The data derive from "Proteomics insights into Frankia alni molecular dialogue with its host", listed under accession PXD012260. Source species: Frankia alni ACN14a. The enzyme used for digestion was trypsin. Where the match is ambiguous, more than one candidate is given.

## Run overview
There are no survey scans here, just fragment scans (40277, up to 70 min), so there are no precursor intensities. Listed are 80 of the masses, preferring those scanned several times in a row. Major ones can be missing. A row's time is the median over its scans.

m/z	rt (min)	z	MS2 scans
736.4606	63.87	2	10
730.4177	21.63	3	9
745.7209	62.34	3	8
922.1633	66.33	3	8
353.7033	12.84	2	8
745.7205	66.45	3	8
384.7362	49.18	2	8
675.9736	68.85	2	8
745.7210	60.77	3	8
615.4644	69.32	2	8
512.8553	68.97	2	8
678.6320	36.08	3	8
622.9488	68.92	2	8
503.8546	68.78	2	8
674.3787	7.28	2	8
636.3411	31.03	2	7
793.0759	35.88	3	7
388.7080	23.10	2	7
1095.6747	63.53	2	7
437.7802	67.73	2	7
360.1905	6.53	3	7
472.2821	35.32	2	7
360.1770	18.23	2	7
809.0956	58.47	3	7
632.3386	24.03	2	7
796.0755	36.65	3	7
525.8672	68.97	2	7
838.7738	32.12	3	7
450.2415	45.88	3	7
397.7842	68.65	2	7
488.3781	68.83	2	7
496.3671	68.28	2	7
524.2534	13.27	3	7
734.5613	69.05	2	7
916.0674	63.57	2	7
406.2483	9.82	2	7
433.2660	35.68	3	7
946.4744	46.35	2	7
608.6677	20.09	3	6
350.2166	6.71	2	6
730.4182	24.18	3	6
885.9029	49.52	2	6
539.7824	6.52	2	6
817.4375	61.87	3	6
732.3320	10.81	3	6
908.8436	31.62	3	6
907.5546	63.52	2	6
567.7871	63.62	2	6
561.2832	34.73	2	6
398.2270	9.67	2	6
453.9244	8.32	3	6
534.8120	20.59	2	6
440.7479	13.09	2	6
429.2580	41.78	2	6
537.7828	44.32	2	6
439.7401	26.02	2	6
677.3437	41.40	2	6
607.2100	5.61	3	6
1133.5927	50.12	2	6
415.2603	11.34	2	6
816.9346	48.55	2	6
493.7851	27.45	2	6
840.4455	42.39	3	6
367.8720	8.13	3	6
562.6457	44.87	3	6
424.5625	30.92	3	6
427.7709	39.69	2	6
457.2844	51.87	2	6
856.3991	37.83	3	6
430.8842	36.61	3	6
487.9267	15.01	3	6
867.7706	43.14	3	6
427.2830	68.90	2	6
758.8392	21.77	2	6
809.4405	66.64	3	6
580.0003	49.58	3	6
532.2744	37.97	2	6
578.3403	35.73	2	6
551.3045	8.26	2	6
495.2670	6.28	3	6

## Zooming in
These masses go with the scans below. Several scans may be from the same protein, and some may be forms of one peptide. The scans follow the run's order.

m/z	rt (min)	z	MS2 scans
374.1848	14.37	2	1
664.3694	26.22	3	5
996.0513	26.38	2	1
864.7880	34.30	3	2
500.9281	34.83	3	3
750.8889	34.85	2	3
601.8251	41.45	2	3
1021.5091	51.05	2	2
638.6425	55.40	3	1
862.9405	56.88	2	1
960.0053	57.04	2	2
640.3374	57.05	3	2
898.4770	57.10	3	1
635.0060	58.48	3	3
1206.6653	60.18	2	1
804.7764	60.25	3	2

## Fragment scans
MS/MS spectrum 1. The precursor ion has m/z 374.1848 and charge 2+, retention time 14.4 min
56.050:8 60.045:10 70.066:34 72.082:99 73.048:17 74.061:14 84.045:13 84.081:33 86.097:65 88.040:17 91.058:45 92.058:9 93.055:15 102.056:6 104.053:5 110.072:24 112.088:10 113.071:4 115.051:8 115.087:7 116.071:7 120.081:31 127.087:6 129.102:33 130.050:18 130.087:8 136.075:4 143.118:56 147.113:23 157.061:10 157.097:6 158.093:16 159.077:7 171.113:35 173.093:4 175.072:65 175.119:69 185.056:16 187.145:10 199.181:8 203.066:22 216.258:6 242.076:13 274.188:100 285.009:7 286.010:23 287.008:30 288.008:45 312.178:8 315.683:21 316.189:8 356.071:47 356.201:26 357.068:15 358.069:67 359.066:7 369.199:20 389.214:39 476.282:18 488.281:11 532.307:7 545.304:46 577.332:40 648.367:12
Plausible peptides:
* DSGVDVR, confident, 99%
Annotated peaks:
* 60.045 = S immonium
* 72.082 = V immonium
* 88.040 = a1
* 112.088 = R-NH3 immonium
* 158.093 = y1-NH3
* 175.072 = a2
* 175.119 = y1
* 185.056 = b2-H2O
* 203.066 = b2
* 242.076 = b3-H2O
* 274.188 = y2
* 389.214 = y3
* 488.281 = y4
* 545.304 = y5

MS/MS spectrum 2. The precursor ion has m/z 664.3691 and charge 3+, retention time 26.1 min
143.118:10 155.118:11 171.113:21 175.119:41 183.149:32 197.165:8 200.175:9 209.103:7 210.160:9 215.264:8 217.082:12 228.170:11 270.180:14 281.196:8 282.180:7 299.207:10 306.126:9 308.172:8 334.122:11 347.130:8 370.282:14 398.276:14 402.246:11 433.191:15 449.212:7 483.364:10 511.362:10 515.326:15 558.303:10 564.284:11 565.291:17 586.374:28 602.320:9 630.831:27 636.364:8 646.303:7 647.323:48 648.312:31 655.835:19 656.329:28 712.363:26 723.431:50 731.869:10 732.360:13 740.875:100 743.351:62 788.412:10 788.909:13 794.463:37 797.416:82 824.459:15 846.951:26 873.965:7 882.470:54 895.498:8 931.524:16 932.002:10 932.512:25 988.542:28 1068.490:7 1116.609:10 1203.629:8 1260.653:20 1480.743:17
Plausible peptides:
* KVAVIGYGSQGHAHALNLR, confident, 99%
Annotated peaks:
* 143.118 = internal VA-CO
* 171.113 = internal VA
* 175.119 = y1
* 200.175 = a2
* 209.103 = internal HA
* 210.160 = b2-H2O
* 228.170 = b2
* 270.180 = internal VAV
* 281.196 = b3-H2O
* 282.180 = b3-NH3
* 299.207 = b3
* 370.282 = a4
* 398.276 = b4
* 402.246 = y3
* 483.364 = a5
* 511.362 = b5
* 515.326 = y4
* 586.374 = y5
* 602.320 = y11^2
* 630.831 = y12^2
* 712.363 = y13^2
* 723.431 = y6
* 731.869 = y14-H2O^2
* 732.360 = y14-NH3^2
* 740.875 = y14^2
* 788.412 = y15-H2O^2
* 788.909 = y15-NH3^2
* 794.463 = y7
* 797.416 = y15^2
* 846.951 = y16^2
* 873.965 = y17-NH3^2
* 882.470 = y17^2
* 931.524 = y8
* 932.002 = y18^2
* 988.542 = y9
* 1116.609 = y10
* 1203.629 = y11
* 1260.653 = y12
* 1480.743 = y14

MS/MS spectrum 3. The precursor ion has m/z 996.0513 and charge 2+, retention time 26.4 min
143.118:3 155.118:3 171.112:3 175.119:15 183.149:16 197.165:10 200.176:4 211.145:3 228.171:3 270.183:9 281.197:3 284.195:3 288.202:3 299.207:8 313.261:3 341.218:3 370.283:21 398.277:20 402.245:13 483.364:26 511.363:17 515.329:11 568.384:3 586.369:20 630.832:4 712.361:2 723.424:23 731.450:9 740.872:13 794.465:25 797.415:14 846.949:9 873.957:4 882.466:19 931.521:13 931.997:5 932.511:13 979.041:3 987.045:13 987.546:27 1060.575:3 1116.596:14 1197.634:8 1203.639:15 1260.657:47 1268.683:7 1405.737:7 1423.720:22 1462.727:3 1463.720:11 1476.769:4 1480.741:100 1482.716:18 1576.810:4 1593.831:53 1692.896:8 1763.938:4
The same neutral mass as scan 2, at another charge and at about the same time. Shared peaks include scan 2's y12^2, y13^2, y14, y14^2, y15^2, y16^2, y17^2 and y18^2.
Plausible peptides:
* KVAVIGYGSQGHAHALNLR, confident, 99%
Annotated peaks:
* 143.118 = internal VA-CO
* 171.112 = internal VA
* 175.119 = y1
* 200.176 = a2
* 211.145 = b2-NH3
* 228.171 = b2
* 270.183 = internal VAV
* 281.197 = b3-H2O
* 284.195 = internal AVI
* 288.202 = y2
* 299.207 = b3
* 341.218 = internal LNL
* 370.283 = a4
* 398.277 = b4
* 402.245 = y3
* 483.364 = a5
* 511.363 = b5
* 515.329 = y4
* 568.384 = b6
* 586.369 = y5
* 630.832 = y12^2
* 712.361 = y13^2
* 723.424 = y6
* 731.450 = b7
* 740.872 = y14^2
* 794.465 = y7
* 797.415 = y15^2
* 846.949 = y16^2
* 873.957 = y17-NH3^2
* 882.466 = y17^2
* 931.521 = y8
* 931.997 = y18^2
* 987.045 = precursor-H2O^2
* 987.546 = precursor-NH3^2
* 1060.575 = b11
* 1116.596 = y10
* 1197.634 = b12
* 1203.639 = y11
* 1260.657 = y12
* 1268.683 = b13
* 1405.737 = b14
* 1423.720 = y13
* 1462.727 = y14-H2O
* 1463.720 = y14-NH3
* 1476.769 = b15
* 1480.741 = y14
* 1576.810 = y15-NH3
* 1593.831 = y15
* 1692.896 = y16
* 1763.938 = y17

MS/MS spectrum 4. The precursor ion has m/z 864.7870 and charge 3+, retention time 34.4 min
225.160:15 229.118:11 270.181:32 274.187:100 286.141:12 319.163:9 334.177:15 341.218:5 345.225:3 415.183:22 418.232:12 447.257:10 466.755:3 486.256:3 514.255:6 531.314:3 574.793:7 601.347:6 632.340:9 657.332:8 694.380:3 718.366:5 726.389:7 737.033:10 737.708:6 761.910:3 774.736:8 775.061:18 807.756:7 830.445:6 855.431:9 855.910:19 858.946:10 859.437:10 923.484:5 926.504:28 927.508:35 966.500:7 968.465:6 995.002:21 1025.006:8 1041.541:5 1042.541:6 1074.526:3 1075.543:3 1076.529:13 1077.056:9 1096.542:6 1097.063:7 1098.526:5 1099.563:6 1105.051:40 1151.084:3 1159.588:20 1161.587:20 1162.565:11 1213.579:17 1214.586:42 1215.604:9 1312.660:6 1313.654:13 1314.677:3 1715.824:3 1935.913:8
Plausible peptides:
* VAVIGYGSQGHAHALNLRDSGVDVR isolated at M+1, probable, 90%
Annotated peaks:
* 270.181 = b3
* 274.187 = y2
* 334.177 = internal IGY
* 341.218 = internal LNL
* 632.340 = y6
* 726.389 = y13^2
* 761.910 = y14^2
* 807.756 = y23^3
* 830.445 = y15^2
* 858.946 = y16^2
* 966.500 = y18^2
* 995.002 = y19^2
* 1076.529 = y20^2
* 1096.542 = y21-NH3^2
* 1105.051 = y21^2
* 1151.084 = b23-NH3^2
* 1159.588 = b23^2
* 1161.587 = y22^2

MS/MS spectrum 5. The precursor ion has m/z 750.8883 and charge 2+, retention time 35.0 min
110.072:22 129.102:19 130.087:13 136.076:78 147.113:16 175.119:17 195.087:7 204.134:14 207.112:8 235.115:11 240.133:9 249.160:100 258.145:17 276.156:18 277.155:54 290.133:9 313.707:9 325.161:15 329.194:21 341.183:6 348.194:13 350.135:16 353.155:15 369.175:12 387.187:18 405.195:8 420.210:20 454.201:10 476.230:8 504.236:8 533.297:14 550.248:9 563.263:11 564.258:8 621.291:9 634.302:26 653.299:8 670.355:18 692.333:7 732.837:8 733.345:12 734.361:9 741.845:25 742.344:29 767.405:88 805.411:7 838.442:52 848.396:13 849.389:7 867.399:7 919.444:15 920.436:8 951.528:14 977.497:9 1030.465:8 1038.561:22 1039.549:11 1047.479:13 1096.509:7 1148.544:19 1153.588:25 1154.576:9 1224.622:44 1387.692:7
Plausible peptides:
* IYADSIAPHLSEGK, confident, 99%
Annotated peaks:
* 110.072 = H immonium
* 129.102 = y1-H2O
* 130.087 = y1-NH3
* 136.076 = Y immonium
* 147.113 = y1
* 204.134 = y2
* 249.160 = a2
* 277.155 = b2
* 348.194 = b3
* 350.135 = internal YAD
* 387.187 = internal ADSI
* 420.210 = y4
* 533.297 = y5
* 550.248 = b5
* 670.355 = y6
* 767.405 = y7
* 838.442 = y8
* 951.528 = y9
* 1038.561 = y10
* 1153.588 = y11
* 1224.622 = y12
* 1387.692 = y13

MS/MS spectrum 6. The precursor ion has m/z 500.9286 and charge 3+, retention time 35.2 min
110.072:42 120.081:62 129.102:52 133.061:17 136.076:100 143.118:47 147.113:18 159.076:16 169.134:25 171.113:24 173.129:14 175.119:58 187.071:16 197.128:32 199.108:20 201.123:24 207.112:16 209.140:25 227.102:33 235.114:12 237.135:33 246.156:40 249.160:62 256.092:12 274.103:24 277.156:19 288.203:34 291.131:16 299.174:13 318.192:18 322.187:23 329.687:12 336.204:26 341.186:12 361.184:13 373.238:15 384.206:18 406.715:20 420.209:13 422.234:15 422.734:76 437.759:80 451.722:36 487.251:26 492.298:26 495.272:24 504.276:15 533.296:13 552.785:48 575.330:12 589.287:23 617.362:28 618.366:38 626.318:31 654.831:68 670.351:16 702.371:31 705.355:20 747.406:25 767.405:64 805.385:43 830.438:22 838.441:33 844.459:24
The same neutral mass as scan 5, in a different charge state and at about the same time. The peaks in common include that scan's b2, y1, y4, y5, y6, y7 and y8.
Plausible peptides:
* IYADSIAPHLSEGK, confident, 99%
Annotated peaks:
* 110.072 = H immonium
* 129.102 = y1-H2O
* 136.076 = Y immonium
* 147.113 = y1
* 249.160 = a2
* 256.092 = internal ADS-H2O
* 274.103 = internal ADS
* 277.156 = b2
* 384.206 = y7^2
* 420.209 = y4
* 533.296 = y5
* 670.351 = y6
* 767.405 = y7
* 838.441 = y8

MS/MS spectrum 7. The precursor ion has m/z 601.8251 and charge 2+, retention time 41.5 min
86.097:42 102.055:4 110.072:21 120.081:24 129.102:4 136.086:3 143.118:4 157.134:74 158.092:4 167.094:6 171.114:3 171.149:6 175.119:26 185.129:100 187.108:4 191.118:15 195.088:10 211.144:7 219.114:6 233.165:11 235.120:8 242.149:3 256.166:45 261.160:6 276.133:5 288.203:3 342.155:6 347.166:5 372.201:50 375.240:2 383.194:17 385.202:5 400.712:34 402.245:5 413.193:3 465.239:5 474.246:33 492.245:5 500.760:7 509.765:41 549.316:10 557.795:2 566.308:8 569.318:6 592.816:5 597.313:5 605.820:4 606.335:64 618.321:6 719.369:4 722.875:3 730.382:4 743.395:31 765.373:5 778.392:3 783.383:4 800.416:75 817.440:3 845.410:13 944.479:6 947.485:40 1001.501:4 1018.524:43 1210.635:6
Plausible peptides:
* ALAFGHGFNIR, confident, 99%
Annotated peaks:
* 86.097 = L/I immonium
* 110.072 = H immonium
* 120.081 = F immonium
* 157.134 = a2
* 158.092 = y1-NH3
* 167.094 = internal GH-CO
* 175.119 = y1
* 185.129 = b2
* 191.118 = internal AF-CO
* 195.088 = internal GH
* 219.114 = internal AF
* 256.166 = b3
* 276.133 = internal AFG
* 288.203 = y2
* 342.155 = internal FGH
* 372.201 = y6^2
* 400.712 = y7^2
* 402.245 = y3
* 413.193 = internal AFGH
* 474.246 = y8^2
* 509.765 = y9^2
* 549.316 = y4
* 557.795 = y10-NH3^2
* 566.308 = y10^2
* 569.318 = a6
* 592.816 = precursor-H2O^2
* 597.313 = b6
* 606.335 = y5
* 743.395 = y6
* 800.416 = y7
* 947.485 = y8
* 1001.501 = y9-NH3
* 1018.524 = y9

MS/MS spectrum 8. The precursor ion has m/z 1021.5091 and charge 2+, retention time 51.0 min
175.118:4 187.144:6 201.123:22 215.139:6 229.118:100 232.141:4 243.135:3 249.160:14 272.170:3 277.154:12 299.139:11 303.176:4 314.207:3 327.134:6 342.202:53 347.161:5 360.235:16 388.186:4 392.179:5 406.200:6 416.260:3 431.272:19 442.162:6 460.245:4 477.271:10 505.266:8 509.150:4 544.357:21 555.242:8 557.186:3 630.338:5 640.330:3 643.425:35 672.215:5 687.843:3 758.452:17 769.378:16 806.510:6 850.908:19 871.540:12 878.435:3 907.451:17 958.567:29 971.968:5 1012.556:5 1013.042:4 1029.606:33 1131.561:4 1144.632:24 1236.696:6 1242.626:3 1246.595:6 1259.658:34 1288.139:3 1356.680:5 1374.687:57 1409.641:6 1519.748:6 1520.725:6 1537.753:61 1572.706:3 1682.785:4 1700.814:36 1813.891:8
Plausible peptides:
* VEIYYDDDASLDVLAGRK, confident, 99%
Annotated peaks:
* 201.123 = a2
* 215.139 = internal EI-CO
* 229.118 = b2
* 243.135 = internal EI
* 249.160 = internal IY-CO
* 277.154 = internal IY
* 299.139 = internal YY-CO
* 314.207 = a3
* 327.134 = internal YY
* 342.202 = b3
* 360.235 = y3
* 388.186 = internal EIY-H2O
* 406.200 = internal EIY
* 431.272 = y4
* 442.162 = internal YYD
* 477.271 = a4
* 505.266 = b4
* 509.150 = internal YDDD
* 544.357 = y5
* 555.242 = internal IYYD
* 557.186 = internal YYDD
* 630.338 = y12^2
* 643.425 = y6
* 687.843 = y13^2
* 758.452 = y7
* 769.378 = y14^2
* 850.908 = y15^2
* 871.540 = y8
* 907.451 = y16^2
* 958.567 = y9
* 971.968 = y17^2
* 1029.606 = y10
* 1144.632 = y11
* 1242.626 = y12-NH3
* 1259.658 = y12
* 1356.680 = y13-H2O
* 1374.687 = y13
* 1519.748 = y14-H2O
* 1520.725 = y14-NH3
* 1537.753 = y14
* 1682.785 = b15
* 1700.814 = y15
* 1813.891 = y16

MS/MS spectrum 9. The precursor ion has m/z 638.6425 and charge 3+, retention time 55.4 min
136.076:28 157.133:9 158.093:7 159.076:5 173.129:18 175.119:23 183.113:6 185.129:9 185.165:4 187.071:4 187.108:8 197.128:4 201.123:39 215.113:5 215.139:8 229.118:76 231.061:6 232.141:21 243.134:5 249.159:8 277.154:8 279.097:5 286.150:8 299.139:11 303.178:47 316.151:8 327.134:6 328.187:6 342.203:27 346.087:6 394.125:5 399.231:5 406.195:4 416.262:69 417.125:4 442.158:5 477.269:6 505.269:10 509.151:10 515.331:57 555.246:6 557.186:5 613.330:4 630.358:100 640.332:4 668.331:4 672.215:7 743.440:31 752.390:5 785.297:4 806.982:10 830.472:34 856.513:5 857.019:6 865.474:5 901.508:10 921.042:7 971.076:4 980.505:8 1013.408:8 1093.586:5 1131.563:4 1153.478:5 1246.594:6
Against scan 8, the neutral mass is about 128.10 Da lighter. The peaks in common include scan 8's b2, b3 and b4. Moved by the same mass: that scan's y3 to 232.141 (y2 here), y4 to 303.178 (y3 here), y5 to 416.262 (y4 here), y6 to 515.331 (y5 here), y7 to 630.358 (y6 here).
Plausible peptides:
* VEIYYDDDASLDVLAGR, confident, 99%
Annotated peaks:
* 136.076 = Y immonium
* 158.093 = y1-NH3
* 159.076 = internal AS
* 175.119 = y1
* 187.071 = internal DA
* 201.123 = a2
* 215.113 = y2-NH3
* 215.139 = internal EI-CO
* 229.118 = b2
* 231.061 = internal DD
* 232.141 = y2
* 243.134 = internal EI
* 249.159 = internal IY-CO
* 277.154 = internal IY
* 279.097 = internal YD
* 286.150 = y3-NH3
* 299.139 = internal YY-CO
* 303.178 = y3
* 316.151 = internal SLD
* 327.134 = internal YY
* 328.187 = internal LDV
* 342.203 = b3
* 346.087 = internal DDD
* 394.125 = internal YDD
* 399.231 = y4-NH3
* 406.195 = internal EIY
* 416.262 = y4
* 417.125 = internal DDDA
* 442.158 = internal YYD
* 477.269 = a4
* 505.269 = b4
* 509.151 = internal YDDD
* 515.331 = y5
* 555.246 = internal IYYD
* 557.186 = internal YYDD
* 613.330 = y6-NH3
* 630.358 = y6
* 640.332 = a5
* 668.331 = b5
* 743.440 = y7
* 830.472 = y8
* 901.508 = y9
* 1013.408 = b8
* 1131.563 = y11
* 1153.478 = b10-H2O
* 1246.594 = y12
Probable second peptide in the scan: LALDLEIATYR, charge 2, m/z 639.36; its peaks: b2 185.129, y6 752.390, y7 865.474, y8 980.505, y9 1093.586

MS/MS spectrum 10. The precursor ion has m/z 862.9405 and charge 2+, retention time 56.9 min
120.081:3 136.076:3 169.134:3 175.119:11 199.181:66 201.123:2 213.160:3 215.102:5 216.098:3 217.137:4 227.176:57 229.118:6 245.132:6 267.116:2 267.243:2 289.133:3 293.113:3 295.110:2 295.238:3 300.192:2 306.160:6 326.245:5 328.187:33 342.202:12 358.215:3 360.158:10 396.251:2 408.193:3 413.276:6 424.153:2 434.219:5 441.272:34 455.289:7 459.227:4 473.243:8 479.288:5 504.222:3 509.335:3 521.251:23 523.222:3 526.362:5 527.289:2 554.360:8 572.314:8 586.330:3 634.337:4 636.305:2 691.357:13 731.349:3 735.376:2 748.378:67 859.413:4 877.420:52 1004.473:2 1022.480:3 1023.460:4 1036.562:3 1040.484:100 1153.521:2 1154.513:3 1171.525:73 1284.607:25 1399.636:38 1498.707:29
Plausible peptides:
* LIVDLMYEGGISQMR, confident, 99%
Annotated peaks:
* 136.076 = Y immonium
* 175.119 = y1
* 199.181 = a2
* 201.123 = internal IS
* 213.160 = internal IV
* 215.102 = internal VD
* 216.098 = internal SQ
* 217.137 = internal LM-CO
* 227.176 = b2
* 229.118 = internal DL
* 245.132 = internal LM
* 267.116 = internal MY-CO
* 289.133 = y2-NH3
* 293.113 = internal YE
* 295.110 = internal MY
* 306.160 = y2
* 326.245 = b3
* 328.187 = internal IVD
* 360.158 = internal DLM
* 408.193 = internal LMY
* 413.276 = a4
* 424.153 = internal MYE
* 434.219 = y3
* 441.272 = b4
* 459.227 = internal VDLM
* 504.222 = y4-NH3
* 521.251 = y4
* 523.222 = internal DLMY
* 526.362 = a5
* 554.360 = b5
* 634.337 = y5
* 691.357 = y6
* 731.349 = y7-NH3
* 748.378 = y7
* 859.413 = y8-H2O
* 877.420 = y8
* 1022.480 = y9-H2O
* 1023.460 = y9-NH3
* 1040.484 = y9
* 1153.521 = y10-H2O
* 1171.525 = y10
* 1284.607 = y11
* 1399.636 = y12
* 1498.707 = y13

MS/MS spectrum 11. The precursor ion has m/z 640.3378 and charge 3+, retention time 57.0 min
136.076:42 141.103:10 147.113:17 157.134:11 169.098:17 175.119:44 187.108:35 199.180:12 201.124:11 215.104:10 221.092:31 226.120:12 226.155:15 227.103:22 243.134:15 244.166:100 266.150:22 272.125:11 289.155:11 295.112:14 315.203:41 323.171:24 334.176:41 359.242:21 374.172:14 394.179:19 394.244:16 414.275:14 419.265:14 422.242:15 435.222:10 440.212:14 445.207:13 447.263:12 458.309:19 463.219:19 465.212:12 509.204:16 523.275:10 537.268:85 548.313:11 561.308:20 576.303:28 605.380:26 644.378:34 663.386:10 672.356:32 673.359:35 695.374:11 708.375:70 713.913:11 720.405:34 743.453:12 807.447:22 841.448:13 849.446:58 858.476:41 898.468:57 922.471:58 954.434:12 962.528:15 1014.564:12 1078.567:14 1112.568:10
Plausible peptides:
* YGLIEPPAGVDVFM(ox)VAPK, confident, 99%
Annotated peaks:
* 136.076 = Y immonium
* 141.103 = internal PA-CO
* 147.113 = y1
* 169.098 = internal PA
* 187.108 = internal VD-CO
* 215.104 = internal VD
* 221.092 = b2
* 226.120 = internal PAG
* 226.155 = y2-H2O
* 227.103 = internal EP
* 243.134 = internal IE
* 244.166 = y2
* 266.150 = internal PPA
* 272.125 = internal GVD
* 295.112 = internal FM(ox)
* 315.203 = y3
* 323.171 = internal PPAG
* 334.176 = b3
* 394.179 = internal VFM(ox)
* 414.275 = y4
* 419.265 = a4
* 422.242 = internal PPAGV
* 440.212 = internal PAGVD
* 447.263 = b4
* 509.204 = internal DVFM(ox)
* 537.268 = internal PPAGVD
* 548.313 = a5
* 561.308 = y5
* 576.303 = b5
* 644.378 = y6-CH4SO
* 672.356 = y13^2
* 673.359 = b6
* 708.375 = y6
* 807.447 = y7
* 841.448 = b8
* 858.476 = y8-CH4SO
* 898.468 = b9
* 922.471 = y8
* 1014.564 = y10-CH4SO
* 1078.567 = y10
* 1112.568 = b11
Probable second peptide in the scan: GTPEFPNDTIEDFVIAR, charge 3, m/z 640.98; its peaks: y1 175.119, y3 359.242, y4 458.309, y5 605.380, y6 720.405, y7 849.446, y8 962.528

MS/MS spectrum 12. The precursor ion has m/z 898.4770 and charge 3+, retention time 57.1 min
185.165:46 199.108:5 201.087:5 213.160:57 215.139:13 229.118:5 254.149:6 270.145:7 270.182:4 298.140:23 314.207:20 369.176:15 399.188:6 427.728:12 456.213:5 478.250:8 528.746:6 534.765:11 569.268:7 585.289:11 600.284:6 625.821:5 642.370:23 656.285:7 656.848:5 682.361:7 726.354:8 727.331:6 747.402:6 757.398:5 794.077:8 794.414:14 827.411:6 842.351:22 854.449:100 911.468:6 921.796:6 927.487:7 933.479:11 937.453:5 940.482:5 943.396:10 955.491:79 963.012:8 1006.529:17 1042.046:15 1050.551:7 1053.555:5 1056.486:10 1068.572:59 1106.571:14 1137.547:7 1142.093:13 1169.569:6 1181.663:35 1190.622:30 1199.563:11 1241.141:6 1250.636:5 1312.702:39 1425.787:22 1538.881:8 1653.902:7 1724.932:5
Plausible peptides:
* VLTPAEASAEADIIMLLTPDTTHRK, confident, 99%
Annotated peaks:
* 185.165 = a2
* 199.108 = internal TP
* 201.087 = internal AE
* 213.160 = b2
* 215.139 = internal LT
* 229.118 = internal DI
* 270.145 = internal TPA
* 298.140 = internal PAE
* 314.207 = b3
* 369.176 = internal PAEA
* 399.188 = internal TPAE
* 427.728 = y7^2
* 478.250 = y8^2
* 642.370 = y5
* 656.848 = y11^2
* 757.398 = y6
* 794.077 = y22^3
* 794.414 = y22^3+i
* 854.449 = y7
* 927.487 = y16^2
* 955.491 = y8
* 963.012 = y17^2
* 1006.529 = y18^2
* 1042.046 = y19^2
* 1050.551 = y9-H2O
* 1068.572 = y9
* 1106.571 = y20^2
* 1137.547 = b12-H2O
* 1142.093 = y21^2
* 1181.663 = y10
* 1190.622 = y22^2
* 1241.141 = y23^2
* 1250.636 = b13-H2O
* 1312.702 = y11
* 1425.787 = y12
* 1538.881 = y13
* 1653.902 = y14
* 1724.932 = y15

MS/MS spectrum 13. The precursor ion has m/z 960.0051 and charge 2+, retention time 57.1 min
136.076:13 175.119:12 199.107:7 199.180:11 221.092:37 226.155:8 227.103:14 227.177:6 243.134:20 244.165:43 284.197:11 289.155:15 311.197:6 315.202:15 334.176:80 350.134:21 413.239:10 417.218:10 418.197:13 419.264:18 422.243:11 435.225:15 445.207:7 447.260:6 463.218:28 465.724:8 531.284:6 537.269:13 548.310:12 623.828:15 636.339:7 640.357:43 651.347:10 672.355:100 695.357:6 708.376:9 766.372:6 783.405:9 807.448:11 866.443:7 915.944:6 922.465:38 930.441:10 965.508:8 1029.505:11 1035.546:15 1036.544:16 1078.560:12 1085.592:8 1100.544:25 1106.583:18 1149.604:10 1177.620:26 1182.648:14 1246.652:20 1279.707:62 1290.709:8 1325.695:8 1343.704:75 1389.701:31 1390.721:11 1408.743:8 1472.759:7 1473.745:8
Same neutral mass as scan 11, at another charge and at about the same time. Recurring here: that scan's b4, y2, y3, y6, y7, y8, y10 and y13^2.
Plausible peptides:
* YGLIEPPAGVDVFM(ox)VAPK, confident, 99%
Annotated peaks:
* 136.076 = Y immonium
* 199.107 = internal EP-CO
* 199.180 = internal LI-CO
* 221.092 = b2
* 226.155 = y2-H2O
* 227.103 = internal EP
* 227.177 = internal LI
* 243.134 = internal IE
* 244.165 = y2
* 284.197 = internal GLI
* 315.202 = y3
* 334.176 = b3
* 413.239 = internal GLIE
* 419.264 = a4
* 422.243 = internal PPAGV
* 447.260 = b4
* 537.269 = internal PPAGVD
* 623.828 = y12^2
* 640.357 = y13-CH4SO^2
* 672.355 = y13^2
* 708.376 = y6
* 807.448 = y7
* 922.465 = y8
* 1078.560 = y10
* 1085.592 = y11-CH4SO
* 1149.604 = y11
* 1182.648 = y12-CH4SO
* 1246.652 = y12
* 1279.707 = y13-CH4SO
* 1325.695 = y13-H2O
* 1343.704 = y13
* 1408.743 = y14-CH4SO
* 1472.759 = y14

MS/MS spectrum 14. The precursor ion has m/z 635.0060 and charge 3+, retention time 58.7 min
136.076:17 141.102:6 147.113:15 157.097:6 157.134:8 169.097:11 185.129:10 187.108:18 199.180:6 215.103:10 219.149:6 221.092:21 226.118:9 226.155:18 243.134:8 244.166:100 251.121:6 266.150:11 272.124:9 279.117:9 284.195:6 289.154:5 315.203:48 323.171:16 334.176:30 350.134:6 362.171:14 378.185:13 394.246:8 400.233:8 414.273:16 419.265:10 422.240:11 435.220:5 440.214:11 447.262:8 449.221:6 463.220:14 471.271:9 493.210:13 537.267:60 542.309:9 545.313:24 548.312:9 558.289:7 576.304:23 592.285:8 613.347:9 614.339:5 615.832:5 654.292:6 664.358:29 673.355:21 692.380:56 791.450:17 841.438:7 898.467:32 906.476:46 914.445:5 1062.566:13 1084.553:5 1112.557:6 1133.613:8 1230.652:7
Relative to scan 11, the neutral mass is about 16.00 Da lighter. Shared peaks include that scan's b6, b8, b9, b11, y1, y2, y3 and y4. Moved by the same mass: that scan's y5 to 545.313, y6 to 692.380, y7 to 791.450, y8 to 906.476, y10 to 1062.566.
Plausible peptides:
* YGLIEPPAGVDVFMVAPK, confident, 99%
Annotated peaks:
* 136.076 = Y immonium
* 141.102 = internal PA-CO
* 147.113 = y1
* 157.097 = internal GV
* 169.097 = internal PA
* 187.108 = internal VD-CO
* 215.103 = internal VD
* 221.092 = b2
* 226.118 = internal PAG
* 226.155 = y2-H2O
* 243.134 = internal IE
* 244.166 = y2
* 251.121 = internal FM-CO
* 266.150 = internal PPA
* 272.124 = internal GVD
* 279.117 = internal FM
* 284.195 = internal GLI
* 315.203 = y3
* 323.171 = internal PPAG
* 334.176 = b3
* 362.171 = internal DVF
* 378.185 = internal VFM
* 414.273 = y4
* 419.265 = a4
* 422.240 = internal PPAGV
* 440.214 = internal PAGVD
* 447.262 = b4
* 449.221 = internal FMVA
* 493.210 = internal DVFM
* 537.267 = internal PPAGVD
* 545.313 = y5
* 548.312 = a5
* 558.289 = b5-H2O
* 576.304 = b5
* 615.832 = y12^2
* 664.358 = y13^2
* 673.355 = b6
* 692.380 = y6
* 791.450 = y7
* 841.438 = b8
* 898.467 = b9
* 906.476 = y8
* 1062.566 = y10
* 1112.557 = b11
* 1133.613 = y11
* 1230.652 = y12

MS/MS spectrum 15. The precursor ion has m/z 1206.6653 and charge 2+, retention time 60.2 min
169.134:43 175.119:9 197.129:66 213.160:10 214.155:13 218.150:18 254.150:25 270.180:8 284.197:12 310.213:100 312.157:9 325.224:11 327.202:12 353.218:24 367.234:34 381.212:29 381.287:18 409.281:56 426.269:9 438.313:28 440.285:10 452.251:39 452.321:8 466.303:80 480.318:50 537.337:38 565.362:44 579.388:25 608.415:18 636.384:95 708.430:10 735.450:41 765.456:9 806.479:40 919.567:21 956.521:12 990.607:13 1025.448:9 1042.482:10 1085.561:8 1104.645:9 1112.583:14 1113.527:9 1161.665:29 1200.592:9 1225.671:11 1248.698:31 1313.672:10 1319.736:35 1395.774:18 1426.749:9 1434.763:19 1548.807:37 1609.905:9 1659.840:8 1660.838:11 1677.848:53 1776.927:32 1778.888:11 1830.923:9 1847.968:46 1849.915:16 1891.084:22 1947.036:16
Plausible peptides:
* GVPVLVAVENDASGNALAVALAYAK, confident, 99%
Annotated peaks:
* 169.134 = internal VP-CO
* 197.129 = internal VP
* 213.160 = internal VL
* 218.150 = y2
* 254.150 = b3
* 270.180 = internal VAV
* 284.197 = internal LVA
* 310.213 = internal PVL
* 325.224 = a4
* 353.218 = b4
* 381.212 = y3
* 409.281 = internal VPVL
* 452.251 = y4
* 466.303 = b5
* 480.318 = internal PVLVA
* 579.388 = internal PVLVAV
* 735.450 = y7
* 806.479 = y8
* 919.567 = y9
* 990.607 = y10
* 1104.645 = y11
* 1161.665 = y12
* 1248.698 = y13
* 1319.736 = y14
* 1434.763 = y15
* 1548.807 = y16
* 1660.838 = b18-NH3
* 1847.968 = b20
* 1947.036 = y20

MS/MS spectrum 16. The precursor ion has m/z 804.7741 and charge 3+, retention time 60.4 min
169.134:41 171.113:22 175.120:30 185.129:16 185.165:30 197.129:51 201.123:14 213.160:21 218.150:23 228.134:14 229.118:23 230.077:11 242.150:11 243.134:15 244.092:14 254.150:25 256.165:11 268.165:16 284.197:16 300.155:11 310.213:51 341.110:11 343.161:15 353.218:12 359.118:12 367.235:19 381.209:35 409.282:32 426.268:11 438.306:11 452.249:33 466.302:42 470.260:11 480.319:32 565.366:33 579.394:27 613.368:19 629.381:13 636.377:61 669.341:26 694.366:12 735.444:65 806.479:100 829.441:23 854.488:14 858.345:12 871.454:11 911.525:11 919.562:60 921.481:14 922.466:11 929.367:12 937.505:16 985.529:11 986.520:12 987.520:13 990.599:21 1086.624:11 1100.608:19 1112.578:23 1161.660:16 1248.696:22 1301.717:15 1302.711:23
Same neutral mass as scan 15, at another charge and at about the same time. Recurring here: scan 15's y3, y4, y7, y8, y9, y10, y12 and y13.
Plausible peptides:
* GVPVLVAVENDASGNALAVALAYAK, confident, 99%
Annotated peaks:
* 169.134 = internal VP-CO
* 171.113 = internal VA
* 185.129 = internal AL
* 185.165 = internal VL-CO
* 197.129 = internal VP
* 201.123 = y2-NH3
* 213.160 = internal VL
* 218.150 = y2
* 229.118 = internal VE
* 230.077 = internal ND
* 242.150 = internal AVA
* 244.092 = internal EN
* 254.150 = b3
* 256.165 = internal ALA
* 284.197 = internal LVA
* 300.155 = internal AVE
* 310.213 = internal PVL
* 341.110 = internal END-H2O
* 343.161 = internal VEN
* 353.218 = b4
* 359.118 = internal END
* 381.209 = y3
* 409.282 = internal VPVL
* 438.306 = a5
* 452.249 = y4
* 466.302 = b5
* 480.319 = internal PVLVA
* 565.366 = b6
* 636.377 = y6
* 735.444 = y7
* 806.479 = y8
* 919.562 = y9
* 990.599 = y10
* 1161.660 = y12
* 1248.696 = y13
* 1301.717 = y14-H2O
* 1302.711 = y14-NH3

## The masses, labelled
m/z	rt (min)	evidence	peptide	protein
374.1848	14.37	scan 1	DSGVDVR	ilvC
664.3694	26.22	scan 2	KVAVIGYGSQGHAHALNLR	ilvC
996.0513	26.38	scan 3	KVAVIGYGSQGHAHALNLR	ilvC
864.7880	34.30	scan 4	VAVIGYGSQGHAHALNLRDSGVDVR isolated at M+1	ilvC
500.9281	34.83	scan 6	IYADSIAPHLSEGK	ilvC
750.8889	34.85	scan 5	IYADSIAPHLSEGK	ilvC
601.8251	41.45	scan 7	ALAFGHGFNIR	ilvC
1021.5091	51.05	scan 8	VEIYYDDDASLDVLAGRK	ilvC
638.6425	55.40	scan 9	VEIYYDDDASLDVLAGR	ilvC
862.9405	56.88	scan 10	LIVDLMYEGGISQMR	ilvC
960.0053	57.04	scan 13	YGLIEPPAGVDVFM(ox)VAPK	ilvC
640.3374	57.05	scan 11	YGLIEPPAGVDVFM(ox)VAPK	ilvC
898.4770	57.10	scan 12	VLTPAEASAEADIIMLLTPDTTHRK	ilvC
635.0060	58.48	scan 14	YGLIEPPAGVDVFMVAPK	ilvC
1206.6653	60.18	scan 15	GVPVLVAVENDASGNALAVALAYAK	ilvC
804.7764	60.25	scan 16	GVPVLVAVENDASGNALAVALAYAK	ilvC

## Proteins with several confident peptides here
- Scans 1, 2, 3, 4, 5, 6, 7, 8, 9, 10, 11, 12, 13, 14, 15 and 16: 11 peptides of Ketol-acid reductoisomerase (NADP(+)) (ilvC, Q0RDI8). These scans cover residues 2-44, 64-131, 146-170 and 234-248 of its 330 residues.